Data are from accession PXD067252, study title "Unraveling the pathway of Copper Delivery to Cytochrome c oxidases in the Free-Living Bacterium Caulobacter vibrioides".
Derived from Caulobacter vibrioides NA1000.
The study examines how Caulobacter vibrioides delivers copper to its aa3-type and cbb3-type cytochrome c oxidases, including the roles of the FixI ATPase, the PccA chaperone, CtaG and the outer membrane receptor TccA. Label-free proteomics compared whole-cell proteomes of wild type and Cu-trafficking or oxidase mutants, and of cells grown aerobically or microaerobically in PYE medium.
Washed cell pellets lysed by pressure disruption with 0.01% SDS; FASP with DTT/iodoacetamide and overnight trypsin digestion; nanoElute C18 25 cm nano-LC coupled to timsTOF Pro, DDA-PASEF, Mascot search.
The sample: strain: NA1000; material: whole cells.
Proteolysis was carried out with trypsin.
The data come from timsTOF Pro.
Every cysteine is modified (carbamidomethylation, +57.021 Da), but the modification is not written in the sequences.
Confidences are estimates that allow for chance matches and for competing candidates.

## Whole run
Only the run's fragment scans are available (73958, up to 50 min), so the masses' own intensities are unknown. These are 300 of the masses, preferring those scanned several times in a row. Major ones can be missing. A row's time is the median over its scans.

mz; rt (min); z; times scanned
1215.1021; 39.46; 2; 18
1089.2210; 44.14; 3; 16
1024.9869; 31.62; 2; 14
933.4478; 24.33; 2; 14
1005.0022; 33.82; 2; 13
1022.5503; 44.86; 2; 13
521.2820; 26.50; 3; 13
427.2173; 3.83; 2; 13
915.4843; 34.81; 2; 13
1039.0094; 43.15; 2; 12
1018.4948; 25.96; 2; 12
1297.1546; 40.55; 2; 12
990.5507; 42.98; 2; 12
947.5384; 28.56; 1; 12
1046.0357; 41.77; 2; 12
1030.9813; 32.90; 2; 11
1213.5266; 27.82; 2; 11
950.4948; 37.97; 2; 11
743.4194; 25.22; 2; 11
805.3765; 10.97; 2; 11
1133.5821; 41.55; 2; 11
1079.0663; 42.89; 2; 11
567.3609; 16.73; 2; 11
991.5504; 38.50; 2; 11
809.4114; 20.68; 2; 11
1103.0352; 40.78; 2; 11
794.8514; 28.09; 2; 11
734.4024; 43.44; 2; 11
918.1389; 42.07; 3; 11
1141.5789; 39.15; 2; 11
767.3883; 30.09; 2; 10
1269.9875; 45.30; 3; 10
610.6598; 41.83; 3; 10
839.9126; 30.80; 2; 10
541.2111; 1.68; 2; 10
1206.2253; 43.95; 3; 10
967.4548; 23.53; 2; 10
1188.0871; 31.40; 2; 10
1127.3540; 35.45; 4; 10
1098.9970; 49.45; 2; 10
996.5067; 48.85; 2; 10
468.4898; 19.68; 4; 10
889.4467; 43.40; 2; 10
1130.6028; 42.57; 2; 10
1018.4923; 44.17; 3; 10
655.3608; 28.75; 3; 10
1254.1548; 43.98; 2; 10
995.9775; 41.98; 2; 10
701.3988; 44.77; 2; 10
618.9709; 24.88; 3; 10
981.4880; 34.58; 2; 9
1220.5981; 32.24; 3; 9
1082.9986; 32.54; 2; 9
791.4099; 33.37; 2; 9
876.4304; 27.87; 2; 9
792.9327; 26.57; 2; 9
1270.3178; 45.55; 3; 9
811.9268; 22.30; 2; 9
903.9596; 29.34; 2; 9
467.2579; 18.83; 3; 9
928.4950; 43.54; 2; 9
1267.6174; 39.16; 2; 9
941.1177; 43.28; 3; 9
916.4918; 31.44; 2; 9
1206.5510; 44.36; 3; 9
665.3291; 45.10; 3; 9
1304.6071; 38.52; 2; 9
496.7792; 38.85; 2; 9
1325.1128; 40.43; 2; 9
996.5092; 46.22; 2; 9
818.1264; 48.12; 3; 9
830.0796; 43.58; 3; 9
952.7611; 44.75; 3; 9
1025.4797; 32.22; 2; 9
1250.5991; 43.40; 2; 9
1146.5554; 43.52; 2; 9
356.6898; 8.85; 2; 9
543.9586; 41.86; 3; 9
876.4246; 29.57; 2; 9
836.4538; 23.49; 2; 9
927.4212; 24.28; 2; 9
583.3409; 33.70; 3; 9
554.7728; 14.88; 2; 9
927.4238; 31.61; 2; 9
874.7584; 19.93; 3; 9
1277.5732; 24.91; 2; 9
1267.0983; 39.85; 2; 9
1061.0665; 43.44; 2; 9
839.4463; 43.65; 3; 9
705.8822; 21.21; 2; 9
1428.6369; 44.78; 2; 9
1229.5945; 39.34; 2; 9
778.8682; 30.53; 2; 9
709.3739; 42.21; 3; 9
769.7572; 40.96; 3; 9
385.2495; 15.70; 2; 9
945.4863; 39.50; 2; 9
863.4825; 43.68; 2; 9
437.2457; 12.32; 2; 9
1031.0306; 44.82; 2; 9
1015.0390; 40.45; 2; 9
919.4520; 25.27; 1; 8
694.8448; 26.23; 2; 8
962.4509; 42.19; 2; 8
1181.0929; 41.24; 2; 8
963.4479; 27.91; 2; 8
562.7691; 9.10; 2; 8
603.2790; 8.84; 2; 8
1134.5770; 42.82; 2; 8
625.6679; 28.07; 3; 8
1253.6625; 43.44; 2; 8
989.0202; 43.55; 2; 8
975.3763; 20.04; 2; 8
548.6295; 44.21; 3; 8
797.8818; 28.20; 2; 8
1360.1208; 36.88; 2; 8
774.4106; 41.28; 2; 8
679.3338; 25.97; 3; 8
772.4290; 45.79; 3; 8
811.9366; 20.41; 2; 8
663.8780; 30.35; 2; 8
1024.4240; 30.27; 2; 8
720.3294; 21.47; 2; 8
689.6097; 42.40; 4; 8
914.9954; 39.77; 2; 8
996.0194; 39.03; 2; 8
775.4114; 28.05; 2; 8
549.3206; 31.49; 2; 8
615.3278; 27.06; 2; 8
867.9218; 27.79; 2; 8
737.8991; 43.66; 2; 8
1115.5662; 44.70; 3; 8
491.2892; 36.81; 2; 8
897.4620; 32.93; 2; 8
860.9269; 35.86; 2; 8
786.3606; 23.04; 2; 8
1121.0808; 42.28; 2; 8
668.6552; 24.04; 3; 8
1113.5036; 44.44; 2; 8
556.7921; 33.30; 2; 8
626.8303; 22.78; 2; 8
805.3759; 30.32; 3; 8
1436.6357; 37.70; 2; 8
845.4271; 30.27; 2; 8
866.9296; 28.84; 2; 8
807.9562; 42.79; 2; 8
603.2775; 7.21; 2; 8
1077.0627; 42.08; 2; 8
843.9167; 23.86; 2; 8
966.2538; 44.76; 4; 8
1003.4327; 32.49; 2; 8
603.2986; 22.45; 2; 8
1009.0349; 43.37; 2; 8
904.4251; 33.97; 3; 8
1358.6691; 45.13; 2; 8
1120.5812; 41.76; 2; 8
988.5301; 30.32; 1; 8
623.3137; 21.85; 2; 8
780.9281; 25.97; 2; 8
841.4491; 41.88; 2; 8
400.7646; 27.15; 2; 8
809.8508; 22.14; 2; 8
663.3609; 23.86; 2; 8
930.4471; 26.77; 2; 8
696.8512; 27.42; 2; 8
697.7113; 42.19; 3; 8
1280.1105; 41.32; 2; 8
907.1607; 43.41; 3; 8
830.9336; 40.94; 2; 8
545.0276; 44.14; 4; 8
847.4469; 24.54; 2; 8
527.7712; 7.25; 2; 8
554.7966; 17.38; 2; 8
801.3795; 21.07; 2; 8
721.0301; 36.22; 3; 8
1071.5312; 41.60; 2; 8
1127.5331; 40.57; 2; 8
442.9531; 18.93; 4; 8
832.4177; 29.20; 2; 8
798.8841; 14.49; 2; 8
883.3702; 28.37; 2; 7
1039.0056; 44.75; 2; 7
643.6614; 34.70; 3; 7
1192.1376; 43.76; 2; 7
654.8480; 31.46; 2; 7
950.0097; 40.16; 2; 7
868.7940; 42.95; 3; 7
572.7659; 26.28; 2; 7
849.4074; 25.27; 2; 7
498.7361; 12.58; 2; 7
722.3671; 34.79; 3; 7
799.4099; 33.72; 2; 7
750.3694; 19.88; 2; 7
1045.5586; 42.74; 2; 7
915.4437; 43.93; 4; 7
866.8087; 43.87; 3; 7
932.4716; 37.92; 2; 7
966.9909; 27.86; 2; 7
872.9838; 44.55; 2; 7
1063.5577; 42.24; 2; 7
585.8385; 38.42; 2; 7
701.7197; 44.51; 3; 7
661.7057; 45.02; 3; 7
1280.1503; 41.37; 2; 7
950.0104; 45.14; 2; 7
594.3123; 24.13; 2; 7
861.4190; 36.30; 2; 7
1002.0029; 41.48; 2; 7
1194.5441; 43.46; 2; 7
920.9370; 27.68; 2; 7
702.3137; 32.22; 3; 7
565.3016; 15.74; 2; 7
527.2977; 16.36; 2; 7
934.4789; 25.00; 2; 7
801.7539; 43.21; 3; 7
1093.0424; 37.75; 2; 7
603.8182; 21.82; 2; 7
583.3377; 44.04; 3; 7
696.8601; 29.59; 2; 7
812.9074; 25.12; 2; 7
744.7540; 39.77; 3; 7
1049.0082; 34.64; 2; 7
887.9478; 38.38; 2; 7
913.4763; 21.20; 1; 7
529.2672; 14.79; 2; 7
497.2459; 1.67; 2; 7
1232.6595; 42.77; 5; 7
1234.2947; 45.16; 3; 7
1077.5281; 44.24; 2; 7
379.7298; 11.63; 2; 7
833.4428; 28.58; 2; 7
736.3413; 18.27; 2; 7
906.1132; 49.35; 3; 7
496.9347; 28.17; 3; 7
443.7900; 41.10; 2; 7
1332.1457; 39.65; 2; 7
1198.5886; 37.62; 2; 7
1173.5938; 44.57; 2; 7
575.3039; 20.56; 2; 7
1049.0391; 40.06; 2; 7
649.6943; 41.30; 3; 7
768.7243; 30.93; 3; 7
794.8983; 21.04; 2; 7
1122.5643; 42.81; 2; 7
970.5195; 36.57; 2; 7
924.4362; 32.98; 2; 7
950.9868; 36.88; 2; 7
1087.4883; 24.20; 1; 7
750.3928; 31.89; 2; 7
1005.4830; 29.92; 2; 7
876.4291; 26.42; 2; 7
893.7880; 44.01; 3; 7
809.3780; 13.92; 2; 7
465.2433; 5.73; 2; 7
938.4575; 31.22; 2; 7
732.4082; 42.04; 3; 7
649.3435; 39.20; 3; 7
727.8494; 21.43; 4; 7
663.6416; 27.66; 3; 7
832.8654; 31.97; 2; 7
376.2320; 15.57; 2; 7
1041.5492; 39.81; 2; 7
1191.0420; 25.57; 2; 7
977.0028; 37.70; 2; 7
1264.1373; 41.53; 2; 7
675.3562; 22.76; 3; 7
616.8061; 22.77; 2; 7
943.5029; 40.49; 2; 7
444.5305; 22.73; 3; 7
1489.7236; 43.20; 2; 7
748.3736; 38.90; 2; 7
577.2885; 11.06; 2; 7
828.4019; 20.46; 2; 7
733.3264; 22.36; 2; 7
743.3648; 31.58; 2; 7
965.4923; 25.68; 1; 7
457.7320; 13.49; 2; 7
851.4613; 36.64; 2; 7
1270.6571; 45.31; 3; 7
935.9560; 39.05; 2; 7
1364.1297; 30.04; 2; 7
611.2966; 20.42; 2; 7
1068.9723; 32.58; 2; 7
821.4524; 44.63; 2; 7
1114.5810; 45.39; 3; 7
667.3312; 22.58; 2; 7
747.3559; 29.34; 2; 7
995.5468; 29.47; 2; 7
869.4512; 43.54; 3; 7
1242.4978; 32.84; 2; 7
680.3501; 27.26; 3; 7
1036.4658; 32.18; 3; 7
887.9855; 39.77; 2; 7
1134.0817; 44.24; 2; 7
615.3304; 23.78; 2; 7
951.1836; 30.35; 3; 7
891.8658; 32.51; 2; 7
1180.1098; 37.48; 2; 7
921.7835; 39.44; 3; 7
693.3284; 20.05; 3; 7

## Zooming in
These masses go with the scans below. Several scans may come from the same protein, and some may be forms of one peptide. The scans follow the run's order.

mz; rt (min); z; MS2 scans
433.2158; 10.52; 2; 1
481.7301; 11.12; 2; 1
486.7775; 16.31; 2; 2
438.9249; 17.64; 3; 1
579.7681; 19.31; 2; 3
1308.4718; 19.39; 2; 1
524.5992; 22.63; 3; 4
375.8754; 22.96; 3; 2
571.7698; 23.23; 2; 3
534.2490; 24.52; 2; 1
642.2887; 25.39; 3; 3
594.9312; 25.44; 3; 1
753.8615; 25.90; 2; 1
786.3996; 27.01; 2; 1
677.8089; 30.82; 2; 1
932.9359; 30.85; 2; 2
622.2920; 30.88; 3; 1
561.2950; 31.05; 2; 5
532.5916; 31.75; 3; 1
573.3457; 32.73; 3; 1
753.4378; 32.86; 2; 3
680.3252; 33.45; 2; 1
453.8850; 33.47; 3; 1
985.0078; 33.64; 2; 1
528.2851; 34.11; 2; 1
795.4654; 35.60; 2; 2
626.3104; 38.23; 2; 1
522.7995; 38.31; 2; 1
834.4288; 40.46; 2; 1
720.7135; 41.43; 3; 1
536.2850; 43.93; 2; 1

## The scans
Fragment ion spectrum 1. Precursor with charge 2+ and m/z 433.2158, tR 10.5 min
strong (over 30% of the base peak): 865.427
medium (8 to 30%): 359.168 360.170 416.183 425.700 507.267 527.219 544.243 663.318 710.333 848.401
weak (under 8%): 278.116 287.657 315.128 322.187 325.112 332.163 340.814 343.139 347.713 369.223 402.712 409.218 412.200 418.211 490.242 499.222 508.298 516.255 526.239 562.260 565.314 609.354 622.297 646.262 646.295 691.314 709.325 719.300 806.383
Top candidate: RSDGQFR
Confidence: high, 99%
Peak identities:
- y2, 322.187
- b3, 359.168
- b4, 416.183
- y4-NH3, 490.242
- y4, 507.267
- a5, 516.255
- b5-H2O, 526.239
- b5-NH3, 527.219
- b5, 544.243
- y5, 622.297
- a6, 663.318
- b6, 691.314
- y6, 709.325
- precursor, 865.427

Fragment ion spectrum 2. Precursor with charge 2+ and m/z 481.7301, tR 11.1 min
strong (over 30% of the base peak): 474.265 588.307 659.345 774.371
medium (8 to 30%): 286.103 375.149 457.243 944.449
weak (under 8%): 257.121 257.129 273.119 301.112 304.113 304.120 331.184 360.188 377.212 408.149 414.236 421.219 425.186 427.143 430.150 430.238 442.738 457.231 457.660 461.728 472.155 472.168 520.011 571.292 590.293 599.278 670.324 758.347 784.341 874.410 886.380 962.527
Top candidate: STDANPTTR
Confidence: high, 99%
Peak identities:
- b3-H2O, 286.103
- int. DAN, 301.112
- b3, 304.113
- y3-NH3, 360.188
- b4, 375.149
- y3, 377.212
- y4-NH3, 457.243
- b5-NH3, 472.168
- y4, 474.265
- y5, 588.307
- y6, 659.345
- y7, 774.371

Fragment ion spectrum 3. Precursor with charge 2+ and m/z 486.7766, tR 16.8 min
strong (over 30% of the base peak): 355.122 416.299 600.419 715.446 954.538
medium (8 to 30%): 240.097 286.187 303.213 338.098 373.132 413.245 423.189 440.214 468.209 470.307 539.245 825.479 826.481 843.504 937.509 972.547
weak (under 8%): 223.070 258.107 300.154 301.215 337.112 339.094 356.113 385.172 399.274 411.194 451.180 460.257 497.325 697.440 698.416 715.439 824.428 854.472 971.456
Top candidate: EQDIAIKR
Confidence: high, 99%
Peak identities:
- b2-H2O, 240.097
- b2, 258.107
- y2-NH3, 286.187
- int. DIA, 300.154
- y2, 303.213
- b3-H2O, 355.122
- b3-NH3, 356.113
- b3, 373.132
- y3-NH3, 399.274
- y7-H2O^2+, 413.245
- y3, 416.299
- b4-H2O, 468.209
- y4-NH3, 470.307
- b5-H2O, 539.245
- y5, 600.419
- y6-H2O, 697.440
- y6-NH3, 698.416
- y6, 715.446
- y7-NH3, 826.481
- y7, 843.504
- precursor, 972.547

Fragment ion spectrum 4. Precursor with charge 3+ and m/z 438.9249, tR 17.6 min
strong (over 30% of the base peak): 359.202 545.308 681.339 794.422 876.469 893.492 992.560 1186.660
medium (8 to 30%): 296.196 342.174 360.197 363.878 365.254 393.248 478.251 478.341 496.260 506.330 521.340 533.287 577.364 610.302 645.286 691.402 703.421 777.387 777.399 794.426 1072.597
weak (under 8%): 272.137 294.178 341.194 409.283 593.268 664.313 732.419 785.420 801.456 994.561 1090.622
Top candidate: KPPVVIANHPSR
Confidence: high, 99%
Peak identities:
- int. PPV, 294.178
- int. PVV, 296.196
- y3-H2O, 341.194
- y3-NH3, 342.174
- y3, 359.202
- y10^3+, 363.878
- int. PPVV, 393.248
- y4-H2O, 478.251
- y4, 496.260
- int. PPVVI, 506.330
- b5, 521.340
- y10^2+, 545.308
- int. PPVVIA, 577.364
- y5, 610.302
- y6-NH3, 664.313
- y6, 681.339
- y7-NH3, 777.399
- y7, 794.426
- y8-NH3, 876.469
- y8, 893.492
- y9, 992.560
- y11, 1186.660

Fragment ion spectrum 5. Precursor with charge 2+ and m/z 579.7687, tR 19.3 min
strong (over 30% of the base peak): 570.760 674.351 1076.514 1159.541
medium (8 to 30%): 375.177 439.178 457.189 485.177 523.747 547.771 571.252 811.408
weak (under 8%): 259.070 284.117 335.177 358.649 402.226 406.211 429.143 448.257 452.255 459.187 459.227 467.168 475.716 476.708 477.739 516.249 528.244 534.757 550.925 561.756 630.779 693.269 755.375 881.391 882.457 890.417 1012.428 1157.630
Top candidate: EM(+15.99)AHPELGMK
Confidence: high, 99%
Peak identities:
- b2-H2O, 259.070
- y3, 335.177
- y7^2+, 406.211
- y4, 448.257
- a4, 457.189
- b4-H2O, 467.168
- b4, 485.177
- precursor-CH4SO^2+, 547.771
- precursor-H2O^2+, 570.760
- precursor-NH3^2+, 571.252
- y6, 674.351
- b6-H2O, 693.269
- y7, 811.408
- b8, 881.391
- y8, 882.457
- b9, 1012.428

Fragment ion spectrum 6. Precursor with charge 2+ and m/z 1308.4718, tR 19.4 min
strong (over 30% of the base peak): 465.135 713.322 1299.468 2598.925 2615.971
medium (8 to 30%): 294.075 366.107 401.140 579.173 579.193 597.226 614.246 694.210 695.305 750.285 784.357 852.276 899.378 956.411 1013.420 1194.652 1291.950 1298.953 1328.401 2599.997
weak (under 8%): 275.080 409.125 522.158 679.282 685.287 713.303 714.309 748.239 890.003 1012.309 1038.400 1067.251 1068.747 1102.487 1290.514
Top candidate: NNGDGGVVADGGSSTSGGDCSADGGGGGCD
Confidence: high, 99%
Peak identities:
- int. GGC, 275.080
- y2, 294.075
- b4, 401.140
- y5, 465.135
- y6, 522.158
- y7, 579.173
- b7-NH3, 597.226
- b7, 614.246
- y8, 694.210
- b8-H2O, 695.305
- b8, 713.322
- b9, 784.357
- y10, 852.276
- b10, 899.378
- b11, 956.411
- y11, 1012.309
- b12, 1013.420
- precursor-H2O^2+, 1299.468
- y15, 1328.401

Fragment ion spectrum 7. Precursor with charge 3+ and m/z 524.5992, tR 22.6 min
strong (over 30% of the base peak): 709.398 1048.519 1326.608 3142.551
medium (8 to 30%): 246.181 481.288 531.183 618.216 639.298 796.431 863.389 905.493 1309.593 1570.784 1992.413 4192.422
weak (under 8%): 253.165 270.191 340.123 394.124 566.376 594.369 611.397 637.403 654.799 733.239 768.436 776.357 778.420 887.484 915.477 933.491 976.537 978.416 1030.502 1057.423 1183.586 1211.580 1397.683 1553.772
Top candidate: LRPNIDSHDYDVK
Confidence: high, 99%
Peak identities:
- y2, 246.181
- b2-NH3, 253.165
- b2, 270.191
- int. DSH, 340.123
- int. DYD, 394.124
- b4, 481.288
- int. HDYD, 531.183
- a5, 566.376
- b5, 594.369
- y5, 639.298
- b11-H2O^2+, 654.799
- b6, 709.398
- a7, 768.436
- y6, 776.357
- b7-H2O, 778.420
- b7, 796.431
- y7, 863.389
- a8, 905.493
- b8-H2O, 915.477
- b8, 933.491
- y8, 978.416
- b9-H2O, 1030.502
- b9, 1048.519
- a10, 1183.586
- b10, 1211.580
- b11, 1326.608

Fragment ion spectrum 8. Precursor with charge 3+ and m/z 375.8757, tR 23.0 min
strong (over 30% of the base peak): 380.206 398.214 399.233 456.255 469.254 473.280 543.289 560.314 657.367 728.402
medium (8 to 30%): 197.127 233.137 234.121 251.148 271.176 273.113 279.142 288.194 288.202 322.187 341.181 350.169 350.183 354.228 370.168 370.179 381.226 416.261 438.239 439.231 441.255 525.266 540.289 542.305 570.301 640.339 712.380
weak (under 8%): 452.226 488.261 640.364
Top candidate: FIHAPSGQIR
Confidence: high, 99%
Peak identities:
- int. IH, 251.148
- y2-NH3, 271.176
- y2, 288.202
- int. IHA, 322.187
- int. PSGQ, 370.168
- b3-H2O, 380.206
- b3, 398.214
- y3-NH3, 399.233
- y3, 416.261
- y4-NH3, 456.255
- b4, 469.254
- y4, 473.280
- y5-H2O, 542.305
- y5-NH3, 543.289
- y5, 560.314
- y6-NH3, 640.339
- y6, 657.367
- y7, 728.402

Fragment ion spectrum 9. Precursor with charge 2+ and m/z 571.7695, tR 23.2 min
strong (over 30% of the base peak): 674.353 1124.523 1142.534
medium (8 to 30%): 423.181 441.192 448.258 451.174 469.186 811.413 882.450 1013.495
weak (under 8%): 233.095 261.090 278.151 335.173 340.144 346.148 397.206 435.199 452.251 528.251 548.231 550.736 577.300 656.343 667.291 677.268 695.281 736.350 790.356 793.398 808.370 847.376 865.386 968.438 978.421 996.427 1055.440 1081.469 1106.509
Compared with scan 5, the neutral mass is about 16.00 Da lighter. The peaks in common include that scan's y3, y4, y6, y7 and y8. Moved by the same mass: scan 5's b4 to 469.186, b8 to 865.386, b9 to 996.427.
Top candidate: EMAHPELGMK
Confidence: high, 99%
Peak identities:
- a2, 233.095
- b2, 261.090
- y2, 278.151
- y3, 335.173
- int. MAH, 340.144
- y7-H2O^2+, 397.206
- int. AHPE, 435.199
- a4, 441.192
- y4, 448.258
- b4-H2O, 451.174
- b4, 469.186
- int. PELGM, 528.251
- b5-H2O, 548.231
- y5, 577.300
- y6-H2O, 656.343
- a6, 667.291
- y6, 674.353
- b6-H2O, 677.268
- b6, 695.281
- b7-H2O, 790.356
- y7-H2O, 793.398
- b7, 808.370
- y7, 811.413
- b8-H2O, 847.376
- b8, 865.386
- y8, 882.450
- a9, 968.438
- b9-H2O, 978.421
- b9, 996.427
- y9, 1013.495
- precursor, 1142.534

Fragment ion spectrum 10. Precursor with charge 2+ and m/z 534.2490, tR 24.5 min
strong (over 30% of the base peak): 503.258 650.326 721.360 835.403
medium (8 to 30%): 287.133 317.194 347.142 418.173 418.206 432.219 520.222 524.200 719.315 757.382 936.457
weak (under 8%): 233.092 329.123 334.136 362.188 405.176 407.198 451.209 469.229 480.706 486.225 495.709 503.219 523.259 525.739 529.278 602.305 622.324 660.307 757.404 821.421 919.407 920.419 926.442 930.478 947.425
Top candidate: MTNAFADAAR
Confidence: high, 99%
Peak identities:
- b2, 233.092
- int. TNA, 287.133
- y3, 317.194
- b3-H2O, 329.123
- b3, 347.142
- int. AFAD, 405.176
- b4, 418.173
- y8^2+, 418.206
- y4, 432.219
- y5-NH3, 486.225
- y5, 503.258
- precursor-NH3^2+, 525.739
- y6, 650.326
- y7, 721.360
- y8, 835.403
- y9, 936.457

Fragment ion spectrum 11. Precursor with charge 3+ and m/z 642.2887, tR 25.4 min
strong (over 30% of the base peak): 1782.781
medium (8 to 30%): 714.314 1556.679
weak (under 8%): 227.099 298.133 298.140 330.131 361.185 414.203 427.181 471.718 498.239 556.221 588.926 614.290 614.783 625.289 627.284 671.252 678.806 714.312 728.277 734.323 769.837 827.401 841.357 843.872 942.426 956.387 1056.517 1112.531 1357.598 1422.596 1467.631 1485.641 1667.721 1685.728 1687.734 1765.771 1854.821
Top candidate: AAPEAEEDGLDISEHGER
Confidence: high, 99%
Peak identities:
- int. APE, 298.140
- int. EAE, 330.131
- y3, 361.185
- y7^2+, 414.203
- int. PEAE, 427.181
- y8^2+, 471.718
- y4, 498.239
- int. PEAEE, 556.221
- y11^2+, 614.290
- y5, 627.284
- int. PEAEED, 671.252
- y12^2+, 678.806
- y6, 714.314
- y13-H2O^2+, 734.323
- y14-H2O^2+, 769.837
- y7, 827.401
- y8, 942.426
- y10, 1112.531
- y13-H2O, 1467.631
- y13, 1485.641
- y14, 1556.679
- y15-H2O, 1667.721
- y15, 1685.728
- y16-NH3, 1765.771
- y16, 1782.781

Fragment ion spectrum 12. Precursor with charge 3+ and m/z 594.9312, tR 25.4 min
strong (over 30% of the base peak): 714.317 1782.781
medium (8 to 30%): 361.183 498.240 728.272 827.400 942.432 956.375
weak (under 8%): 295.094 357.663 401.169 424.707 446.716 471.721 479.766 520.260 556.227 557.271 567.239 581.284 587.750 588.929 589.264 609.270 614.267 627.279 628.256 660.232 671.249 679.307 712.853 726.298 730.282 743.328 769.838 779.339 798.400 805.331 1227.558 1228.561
Compared with scan 11, this peptide measures about 142.07 Da lighter. Recurring here: scan 11's y3, y4, y5, y6, y7, y8 and y8^2+.
Top candidate: PEAEEDGLDISEHGER
Confidence: high, 99%
Peak identities:
- y6^2+, 357.663
- y3, 361.183
- int. DGLD, 401.169
- y8^2+, 471.721
- y4, 498.240
- b5, 556.227
- precursor-H2O^3+, 588.929
- precursor-NH3^3+, 589.264
- y5-H2O, 609.270
- y5, 627.279
- b6, 671.249
- y6, 714.317
- b7, 728.272
- y13^2+, 743.328
- y14-H2O^2+, 769.838
- y7, 827.400
- y8, 942.432
- b9, 956.375
- y11, 1227.558
- y11 iso1, 1228.561
- precursor, 1782.781

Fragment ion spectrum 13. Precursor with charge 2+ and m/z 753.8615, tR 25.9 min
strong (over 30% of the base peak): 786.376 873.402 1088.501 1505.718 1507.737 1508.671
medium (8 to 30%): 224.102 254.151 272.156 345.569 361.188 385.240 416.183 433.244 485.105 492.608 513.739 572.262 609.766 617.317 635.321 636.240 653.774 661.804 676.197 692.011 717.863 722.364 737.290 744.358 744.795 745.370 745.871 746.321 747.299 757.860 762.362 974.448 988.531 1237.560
Top candidate: ATVFNTSPADQ(+0.98)AQR
Confidence: low, 45%
Runners-up: ATVFNTSPADQAQ(+0.98)R (low, 40%); another sequence or form (very low, 15%)
The peaks do not settle the modification site.
Peak identities under the best match:
- b3-H2O, 254.151
- b3, 272.156
- int. VFN, 361.188
- y11-NH3^2+, 609.766
- y7, 786.376
- y8, 873.402
- y9, 974.448
- y10, 1088.501

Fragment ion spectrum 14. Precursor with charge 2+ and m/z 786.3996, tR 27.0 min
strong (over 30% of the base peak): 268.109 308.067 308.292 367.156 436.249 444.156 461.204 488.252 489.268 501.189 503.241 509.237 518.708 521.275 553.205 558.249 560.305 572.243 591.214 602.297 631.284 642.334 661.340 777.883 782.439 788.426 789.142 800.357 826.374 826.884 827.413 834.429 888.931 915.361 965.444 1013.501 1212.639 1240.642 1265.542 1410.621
Top candidate: AM(+15.99)LEEGGPVLAQGQR
Confidence: fairly high, 90%
Peak identities:
- b4, 461.204
- y4, 488.252
- b5-H2O, 572.243
- precursor-NH3^2+, 777.883
- b10, 1013.501
- y12, 1240.642

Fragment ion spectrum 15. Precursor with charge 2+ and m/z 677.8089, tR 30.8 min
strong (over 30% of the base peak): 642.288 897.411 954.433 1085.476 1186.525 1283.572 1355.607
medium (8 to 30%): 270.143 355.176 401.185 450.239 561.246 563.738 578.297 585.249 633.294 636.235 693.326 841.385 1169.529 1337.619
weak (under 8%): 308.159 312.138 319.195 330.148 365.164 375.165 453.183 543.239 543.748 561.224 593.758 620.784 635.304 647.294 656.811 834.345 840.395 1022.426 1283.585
Top candidate: APTMGGFDQMTAK
Confidence: high, 99%
Peak identities:
- b3, 270.143
- int. PTM-H2O, 312.138
- y3, 319.195
- int. PTM, 330.148
- b4, 401.185
- y4, 450.239
- y10^2+, 543.239
- y5, 578.297
- y11-NH3^2+, 585.249
- y11^2+, 593.758
- y12-H2O^2+, 633.294
- y12^2+, 642.288
- y6, 693.326
- y7, 840.395
- y8, 897.411
- y9, 954.433
- y10, 1085.476
- y11, 1186.525
- y12, 1283.572

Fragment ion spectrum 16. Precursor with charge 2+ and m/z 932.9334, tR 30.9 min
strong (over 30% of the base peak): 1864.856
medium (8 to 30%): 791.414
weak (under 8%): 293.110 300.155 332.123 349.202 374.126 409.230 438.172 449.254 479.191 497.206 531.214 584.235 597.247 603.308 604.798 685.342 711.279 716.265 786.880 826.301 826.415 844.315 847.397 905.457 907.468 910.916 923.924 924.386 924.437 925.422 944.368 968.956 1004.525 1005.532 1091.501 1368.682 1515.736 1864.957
Top candidate: EYGFYSNVNPAVDHPR
Confidence: high, 99%
Peak identities:
- b2, 293.110
- b3-H2O, 332.123
- y3, 409.230
- b4-H2O, 479.191
- b4, 497.206
- y11^2+, 603.308
- y14^2+, 786.880
- y7, 791.414
- b7-NH3, 844.315
- y8, 905.457
- precursor-H2O^2+, 923.924
- y9, 1004.525
- y9 iso1, 1005.532
- y13, 1515.736
- precursor, 1864.856

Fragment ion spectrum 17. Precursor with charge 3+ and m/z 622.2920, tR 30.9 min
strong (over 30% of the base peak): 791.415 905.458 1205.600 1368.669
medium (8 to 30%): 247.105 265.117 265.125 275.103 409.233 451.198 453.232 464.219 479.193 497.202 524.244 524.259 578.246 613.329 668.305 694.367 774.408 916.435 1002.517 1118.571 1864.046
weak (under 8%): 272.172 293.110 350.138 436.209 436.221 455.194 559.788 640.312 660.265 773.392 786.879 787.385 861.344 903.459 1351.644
Same neutral mass as scan 16, at another charge and at about the same time. Recurring here: that scan's b2, b4, y3, y7, y8 and y14^2+.
Top candidate: EYGFYSNVNPAVDHPR
Confidence: high, 99%
Peak identities:
- a2, 265.117
- y2, 272.172
- b2-H2O, 275.103
- b2, 293.110
- b3, 350.138
- y3, 409.233
- y8^2+, 453.232
- int. GFYS, 455.194
- b4-H2O, 479.193
- b4, 497.202
- y4, 524.259
- y10^2+, 559.788
- b5, 660.265
- y6, 694.367
- y14^2+, 786.879
- y14^2+ iso1, 787.385
- y7, 791.415
- b7, 861.344
- y8, 905.458
- y10, 1118.571
- y11, 1205.600
- y12-NH3, 1351.644
- y12, 1368.669

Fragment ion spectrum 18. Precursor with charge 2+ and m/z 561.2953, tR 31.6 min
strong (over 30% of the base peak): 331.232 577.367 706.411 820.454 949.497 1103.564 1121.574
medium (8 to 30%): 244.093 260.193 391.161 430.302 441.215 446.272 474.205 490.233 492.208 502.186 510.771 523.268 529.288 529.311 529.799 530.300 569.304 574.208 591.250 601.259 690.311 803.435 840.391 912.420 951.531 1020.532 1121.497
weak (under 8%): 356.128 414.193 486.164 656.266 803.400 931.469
Top candidate: TAENEFVALK
Confidence: high, 99%
Peak identities:
- int. EN, 244.093
- y2, 260.193
- y3, 331.232
- int. NEF, 391.161
- y4, 430.302
- y9^2+, 510.771
- y5, 577.367
- y6, 706.411
- y7-NH3, 803.435
- y7, 820.454
- y8, 949.497
- y9, 1020.532
- precursor, 1121.574

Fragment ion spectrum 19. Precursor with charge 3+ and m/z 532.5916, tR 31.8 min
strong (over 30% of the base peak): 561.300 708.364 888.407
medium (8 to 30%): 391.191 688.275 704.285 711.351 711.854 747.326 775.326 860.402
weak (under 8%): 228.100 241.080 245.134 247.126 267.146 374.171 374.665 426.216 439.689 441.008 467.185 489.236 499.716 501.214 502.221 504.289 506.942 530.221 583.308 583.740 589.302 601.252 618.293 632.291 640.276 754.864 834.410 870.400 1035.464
Top candidate: SSEERDALFGIESR
Confidence: high, 99%
Peak identities:
- y3-NH3, 374.171
- y3, 391.191
- int. SEER, 502.221
- int. EERD, 530.221
- y5, 561.300
- b6, 704.285
- y6, 708.364
- y12^2+, 711.351
- y12^2+ iso1, 711.854
- a7, 747.326
- y13^2+, 754.864
- b7, 775.326
- a8, 860.402
- b8-H2O, 870.400
- b8, 888.407
- b9, 1035.464

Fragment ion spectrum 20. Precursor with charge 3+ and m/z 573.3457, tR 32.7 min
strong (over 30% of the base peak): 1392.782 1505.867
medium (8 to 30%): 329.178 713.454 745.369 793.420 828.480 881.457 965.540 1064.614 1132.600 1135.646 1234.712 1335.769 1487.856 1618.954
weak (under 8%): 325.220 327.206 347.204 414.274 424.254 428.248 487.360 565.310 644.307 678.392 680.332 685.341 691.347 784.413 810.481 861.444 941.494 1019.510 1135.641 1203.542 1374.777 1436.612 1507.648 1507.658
Top candidate: VILGTVAVHDPELVKK
Confidence: high, 99%
Peak identities:
- y4, 487.360
- y6, 713.454
- y7, 828.480
- y8, 965.540
- y9, 1064.614
- y10, 1135.646
- y11, 1234.712
- y12, 1335.769
- y13-H2O, 1374.777
- y13, 1392.782
- y14-H2O, 1487.856
- y14, 1505.867
- y15, 1618.954

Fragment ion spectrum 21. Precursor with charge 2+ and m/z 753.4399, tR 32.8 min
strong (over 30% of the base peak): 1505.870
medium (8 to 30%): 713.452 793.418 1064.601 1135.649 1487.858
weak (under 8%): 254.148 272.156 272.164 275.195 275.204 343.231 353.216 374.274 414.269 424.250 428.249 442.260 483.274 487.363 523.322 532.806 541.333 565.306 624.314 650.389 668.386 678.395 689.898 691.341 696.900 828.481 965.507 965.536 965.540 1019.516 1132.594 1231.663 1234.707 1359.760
Compared with scan 20, the neutral mass is about 212.15 Da lighter. The peaks in common include scan 20's y4, y6, y7, y8, y9, y10 and y11.
Top candidate: LGTVAVHDPELVKK
Confidence: high, 99%
Peak identities:
- b3-H2O, 254.148
- b3, 272.164
- y2, 275.204
- b4-H2O, 353.216
- y3, 374.274
- a5, 414.269
- b5-H2O, 424.250
- b5, 442.260
- y8^2+, 483.274
- y4, 487.363
- b6-H2O, 523.322
- y9^2+, 532.806
- b6, 541.333
- y12^2+, 668.386
- b7, 678.395
- y13^2+, 696.900
- y6, 713.452
- b8, 793.418
- y7, 828.481
- y8, 965.540
- b10, 1019.516
- y9, 1064.601
- b11, 1132.594
- y10, 1135.649
- b12, 1231.663
- y11, 1234.707
- b13, 1359.760
- precursor, 1505.870

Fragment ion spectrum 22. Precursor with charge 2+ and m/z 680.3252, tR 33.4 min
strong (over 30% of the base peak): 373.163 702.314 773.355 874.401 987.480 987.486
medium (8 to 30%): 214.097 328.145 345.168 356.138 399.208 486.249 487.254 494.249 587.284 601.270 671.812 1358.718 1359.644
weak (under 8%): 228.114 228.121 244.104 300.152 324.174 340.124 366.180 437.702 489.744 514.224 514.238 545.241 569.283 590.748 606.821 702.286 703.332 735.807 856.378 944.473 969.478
Top candidate: WWITATSDSHR
Confidence: high, 99%
Peak identities:
- int. DSH, 340.124
- a2, 345.168
- b2, 373.163
- y3, 399.208
- y8^2+, 437.702
- b3, 486.249
- y9^2+, 494.249
- y4, 514.238
- b4-H2O, 569.283
- y10^2+, 587.284
- y5, 601.270
- precursor-NH3^2+, 671.812
- y6, 702.314
- y7, 773.355
- y8-H2O, 856.378
- y8, 874.401
- y9-H2O, 969.478
- y9, 987.486
- precursor, 1359.644

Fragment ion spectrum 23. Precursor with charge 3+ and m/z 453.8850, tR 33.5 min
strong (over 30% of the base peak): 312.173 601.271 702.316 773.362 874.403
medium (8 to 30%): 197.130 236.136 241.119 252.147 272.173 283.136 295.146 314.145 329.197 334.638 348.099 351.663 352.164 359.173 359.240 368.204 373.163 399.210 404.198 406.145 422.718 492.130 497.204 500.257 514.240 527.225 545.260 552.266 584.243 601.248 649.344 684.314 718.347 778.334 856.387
Same neutral mass as scan 22, at another charge and at about the same time. Recurring here: scan 22's b2, y3, y4, y5, y6, y7 and y8.
Top candidate: WWITATSDSHR
Confidence: high, 99%
Peak identities:
- y2-NH3, 295.146
- y2, 312.173
- y6^2+, 351.663
- b2, 373.163
- y3, 399.210
- y4-NH3, 497.204
- y4, 514.240
- y5-NH3, 584.243
- y5, 601.271
- y6-H2O, 684.314
- y6, 702.316
- y7, 773.362
- y8-H2O, 856.387
- y8, 874.403

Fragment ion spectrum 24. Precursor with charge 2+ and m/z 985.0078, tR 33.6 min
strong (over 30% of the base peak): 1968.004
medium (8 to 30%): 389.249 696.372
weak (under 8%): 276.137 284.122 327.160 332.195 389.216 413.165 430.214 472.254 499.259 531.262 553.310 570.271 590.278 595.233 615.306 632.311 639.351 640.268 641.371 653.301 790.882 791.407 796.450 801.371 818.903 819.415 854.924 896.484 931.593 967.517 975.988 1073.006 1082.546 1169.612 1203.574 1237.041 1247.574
Top candidate: FLAGPEGEVTATVGSYNKK as its M+1 isotope
Confidence: fairly high, 90%
Peak identities:
- int. GPE, 284.122
- b3, 332.195
- b4, 389.216
- y3, 389.249
- int. PEGE, 413.165
- b6, 615.306
- y5, 639.351
- y6, 696.372
- b8, 801.371
- y16^2+, 818.903
- y8, 896.484
- y9, 967.517
- precursor-NH3^2+, 975.988
- precursor, 1968.004

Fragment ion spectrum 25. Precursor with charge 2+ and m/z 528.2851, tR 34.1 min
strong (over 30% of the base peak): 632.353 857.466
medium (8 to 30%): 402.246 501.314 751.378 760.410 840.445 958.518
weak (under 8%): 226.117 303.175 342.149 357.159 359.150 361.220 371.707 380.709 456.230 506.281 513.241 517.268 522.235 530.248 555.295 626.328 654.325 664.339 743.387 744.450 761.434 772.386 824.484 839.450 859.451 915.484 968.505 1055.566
Top candidate: PTPQMVVAGR
Confidence: high, 99%
Peak identities:
- int. PQ, 226.117
- y3, 303.175
- int. PQM, 357.159
- y7^2+, 380.709
- y4, 402.246
- y5, 501.314
- int. PQMVV, 555.295
- a6, 626.328
- y6, 632.353
- b6, 654.325
- y7-NH3, 743.387
- y7, 760.410
- y8-NH3, 840.445
- y8, 857.466
- y9, 958.518
- precursor, 1055.566

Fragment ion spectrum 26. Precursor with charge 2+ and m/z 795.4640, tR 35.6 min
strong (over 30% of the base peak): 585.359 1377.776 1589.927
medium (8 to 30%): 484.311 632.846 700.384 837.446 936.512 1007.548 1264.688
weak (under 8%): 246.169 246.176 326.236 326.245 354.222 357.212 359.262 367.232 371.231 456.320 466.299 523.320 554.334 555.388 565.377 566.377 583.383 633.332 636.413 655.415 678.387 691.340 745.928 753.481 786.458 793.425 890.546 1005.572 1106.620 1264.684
Against scan 20, this peptide measures about 128.10 Da lighter. Moved by the same mass: scan 20's y4 to 359.262 (y3 here), y6 to 585.359 (y5 here), y7 to 700.384 (y6 here), y8 to 837.446 (y7 here), y9 to 936.512 (y8 here).
Top candidate: VILGTVAVHDPELVK
Confidence: high, 99%
Peak identities:
- y2, 246.176
- b3, 326.245
- y3, 359.262
- int. LGTV, 371.231
- a5, 456.320
- b5-H2O, 466.299
- b5, 484.311
- a6, 555.388
- b6-H2O, 565.377
- b6, 583.383
- y5, 585.359
- y12^2+, 632.846
- b7-H2O, 636.413
- y6, 700.384
- y14^2+, 745.928
- b8, 753.481
- precursor-H2O^2+, 786.458
- y7, 837.446
- b9, 890.546
- y8, 936.512
- b10, 1005.572
- y9, 1007.548
- y10, 1106.620
- y12, 1264.688
- y13, 1377.776
- precursor, 1589.927

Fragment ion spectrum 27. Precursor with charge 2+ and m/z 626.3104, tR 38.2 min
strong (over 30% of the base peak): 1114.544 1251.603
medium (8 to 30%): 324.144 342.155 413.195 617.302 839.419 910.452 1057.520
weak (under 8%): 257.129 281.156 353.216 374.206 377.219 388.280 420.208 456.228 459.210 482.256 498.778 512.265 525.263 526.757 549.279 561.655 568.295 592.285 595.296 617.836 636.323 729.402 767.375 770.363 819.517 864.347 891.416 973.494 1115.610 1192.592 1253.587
Top candidate: HGFAPFAYWR
Confidence: fairly high, 90%
Peak identities:
- b3-H2O, 324.144
- b3, 342.155
- b4, 413.195
- y6^2+, 420.208
- y4, 595.296
- precursor-H2O^2+, 617.302
- y6, 839.419
- b8, 891.416
- y7, 910.452
- y8, 1057.520
- y9, 1114.544
- precursor, 1251.603

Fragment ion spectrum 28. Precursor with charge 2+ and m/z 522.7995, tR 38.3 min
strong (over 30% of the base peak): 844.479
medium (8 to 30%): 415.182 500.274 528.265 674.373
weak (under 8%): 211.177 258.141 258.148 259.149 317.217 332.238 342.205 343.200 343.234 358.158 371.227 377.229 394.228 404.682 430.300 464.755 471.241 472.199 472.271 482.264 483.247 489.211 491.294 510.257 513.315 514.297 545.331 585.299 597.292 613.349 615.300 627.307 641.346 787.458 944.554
Top candidate: TVGIEDLIGK
Confidence: high, 99%
Peak identities:
- b3, 258.148
- y3, 317.217
- int. DLI, 342.205
- a4, 343.234
- b4, 371.227
- y7^2+, 394.228
- int. GIED, 415.182
- y4, 430.300
- y9^2+, 472.271
- b5-H2O, 482.264
- b5, 500.274
- precursor-NH3^2+, 514.297
- y5, 545.331
- b6-H2O, 597.292
- b6, 615.300
- y6, 674.373
- y7, 787.458
- y8, 844.479

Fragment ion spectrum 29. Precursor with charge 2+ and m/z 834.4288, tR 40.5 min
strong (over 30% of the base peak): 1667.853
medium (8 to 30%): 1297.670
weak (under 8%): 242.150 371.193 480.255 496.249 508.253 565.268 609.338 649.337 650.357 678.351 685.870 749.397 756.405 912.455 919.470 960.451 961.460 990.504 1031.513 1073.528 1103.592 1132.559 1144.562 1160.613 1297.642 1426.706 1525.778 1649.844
Top candidate: AAVEHGLAYFLSAYR
Confidence: high, 99%
Peak identities:
- b3, 242.150
- b4, 371.193
- a5, 480.255
- y4, 496.249
- b5, 508.253
- b6, 565.268
- y5, 609.338
- y11^2+, 649.337
- b7, 678.351
- b8, 749.397
- y6, 756.405
- b9, 912.455
- y7, 919.470
- y8, 990.504
- y9, 1103.592
- y10, 1160.613
- y11, 1297.670
- y12, 1426.706
- y13, 1525.778
- precursor, 1667.853
Further peaks fit a co-eluting peptide: MTQDKADAVLALITPTTDYAHVK, 3+, precursor 834.77. Ions: b9 960.451, y9 1031.513, b10 1073.528, y10 1132.559, b11 1144.562

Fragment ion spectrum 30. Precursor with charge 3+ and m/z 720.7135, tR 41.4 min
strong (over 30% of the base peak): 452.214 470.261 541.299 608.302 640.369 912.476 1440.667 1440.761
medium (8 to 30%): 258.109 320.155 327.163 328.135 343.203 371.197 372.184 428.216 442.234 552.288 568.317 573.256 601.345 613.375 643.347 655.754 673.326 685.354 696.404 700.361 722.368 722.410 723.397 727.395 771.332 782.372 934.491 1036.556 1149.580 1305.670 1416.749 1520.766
Top candidate: no confident match

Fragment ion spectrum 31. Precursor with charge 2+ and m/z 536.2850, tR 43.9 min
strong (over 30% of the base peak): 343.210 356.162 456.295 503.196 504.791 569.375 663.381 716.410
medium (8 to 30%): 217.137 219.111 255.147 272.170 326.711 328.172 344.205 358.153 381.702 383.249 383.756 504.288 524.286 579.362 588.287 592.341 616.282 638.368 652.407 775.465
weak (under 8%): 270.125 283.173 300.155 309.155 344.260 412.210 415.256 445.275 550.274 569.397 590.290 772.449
Top candidate: (-17.03)-QMIM(+15.99)ILAPR
Confidence: high, 99%
Peak identities:
- y2-NH3, 255.147
- y2, 272.170
- a3, 328.172
- y3, 343.210
- b3, 356.162
- y7-CH4SO^2+, 383.249
- y7^2+, 415.256
- y4, 456.295
- b4, 503.196
- precursor-CH4SO^2+, 504.288
- y5, 569.375
- a5, 588.287
- b5, 616.282
- y6-CH4SO, 652.407
- y6, 716.410

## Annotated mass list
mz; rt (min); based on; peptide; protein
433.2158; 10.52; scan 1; RSDGQFR; N-acyl-D-glucosamine 2-epimerase (A0A0H3CCZ1)
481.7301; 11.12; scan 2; STDANPTTR; Phosphoesterase (A0A0H3C7I9)
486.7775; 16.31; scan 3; EQDIAIKR; Conserved hypothetical secreted protein (A0A0H3CD68)
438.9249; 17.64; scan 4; KPPVVIANHPSR; Phosphoesterase (A0A0H3C7I9)
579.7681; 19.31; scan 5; EM(+15.99)AHPELGMK; infC
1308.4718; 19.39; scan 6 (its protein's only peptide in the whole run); NNGDGGVVADGGSSTSGGDCSADGGGGGCD; Glycine zipper-like domain-containing protein (A0A0H3CDJ8) (rests on one peptide)
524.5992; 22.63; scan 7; LRPNIDSHDYDVK; infC
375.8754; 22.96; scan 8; FIHAPSGQIR; N-acyl-D-glucosamine 2-epimerase (A0A0H3CCZ1)
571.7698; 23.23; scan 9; EMAHPELGMK; infC
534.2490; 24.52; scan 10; MTNAFADAAR; N-acyl-D-glucosamine 2-epimerase (A0A0H3CCZ1)
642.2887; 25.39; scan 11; AAPEAEEDGLDISEHGER; Ammonium transporter (A0A0H3C797)
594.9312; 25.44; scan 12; PEAEEDGLDISEHGER; Ammonium transporter (A0A0H3C797)
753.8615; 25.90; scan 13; ATVFNTSPADQ(+0.98)AQR (site uncertain); hisA
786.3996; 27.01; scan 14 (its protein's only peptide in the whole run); AM(+15.99)LEEGGPVLAQGQR; Epoxide hydrolase (A0A0H3CE67) (rests on one peptide)
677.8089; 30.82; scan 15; APTMGGFDQMTAK; Phosphoesterase (A0A0H3C7I9)
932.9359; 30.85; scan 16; EYGFYSNVNPAVDHPR; msrP
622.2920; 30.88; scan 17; EYGFYSNVNPAVDHPR; msrP
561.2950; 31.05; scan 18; TAENEFVALK; -
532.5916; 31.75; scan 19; SSEERDALFGIESR; Phosphoesterase (A0A0H3C7I9)
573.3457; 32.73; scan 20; VILGTVAVHDPELVKK; hisA
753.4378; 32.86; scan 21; LGTVAVHDPELVKK; hisA
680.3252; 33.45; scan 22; WWITATSDSHR; Phosphoesterase (A0A0H3C7I9)
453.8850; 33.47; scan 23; WWITATSDSHR; Phosphoesterase (A0A0H3C7I9)
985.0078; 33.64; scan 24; FLAGPEGEVTATVGSYNKK as its M+1 isotope; TonB dependent receptor (A0A0H3C9W4)
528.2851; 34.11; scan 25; PTPQMVVAGR; Conserved hypothetical secreted protein (A0A0H3CD68)
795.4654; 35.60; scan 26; VILGTVAVHDPELVK; hisA
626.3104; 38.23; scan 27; HGFAPFAYWR; uppP
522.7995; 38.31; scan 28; TVGIEDLIGK; msrP
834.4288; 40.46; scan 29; AAVEHGLAYFLSAYR; N-acyl-D-glucosamine 2-epimerase (A0A0H3CCZ1)
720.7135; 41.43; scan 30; no label; -
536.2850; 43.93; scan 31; (-17.03)-QMIM(+15.99)ILAPR; infC

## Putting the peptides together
- Scans 1, 8, 10 and 29: 4 peptides of N-acyl-D-glucosamine 2-epimerase (CCNA_03732, A0A0H3CCZ1). These scans cover residues 1-10, 80-101 and 212-221 of its 386 residues.
- Scans 2, 4, 15, 19, 22 and 23: 5 peptides of Phosphoesterase (CCNA_01190, A0A0H3C7I9). These scans cover residues 166-179, 210-221, 280-292, 307-317 and 429-437 of its 509 residues.
- Scans 3 and 25: 2 peptides of Conserved hypothetical secreted protein (CCNA_03780, A0A0H3CD68). These scans cover residues 103-112 and 171-178 of its 244 residues.
- Scans 5, 7, 9 and 31: 3 peptides of Translation initiation factor IF-3 (infC, B8H312). These scans cover residues 95-107, 131-140 and 165-173 of its 173 residues.
- Scans 11 and 12: 2 peptides of Ammonium transporter (CCNA_01399, A0A0H3C797). These scans cover residues 489-506 of its 510 residues.
- Scans 13, 20, 21 and 26: 4 peptides of 1-(5-phosphoribosyl)-5-[(5-phosphoribosylamino)methylideneamino] imidazole-4-carboxamide isomerase (hisA, Q9A230). These scans cover residues 25-38 and 100-115 of its 241 residues.
- Scans 16, 17 and 28: 2 peptides of Protein-methionine-sulfoxide reductase catalytic subunit MsrP (msrP, Q9A4T2). These scans cover residues 106-115 and 251-266 of its 306 residues.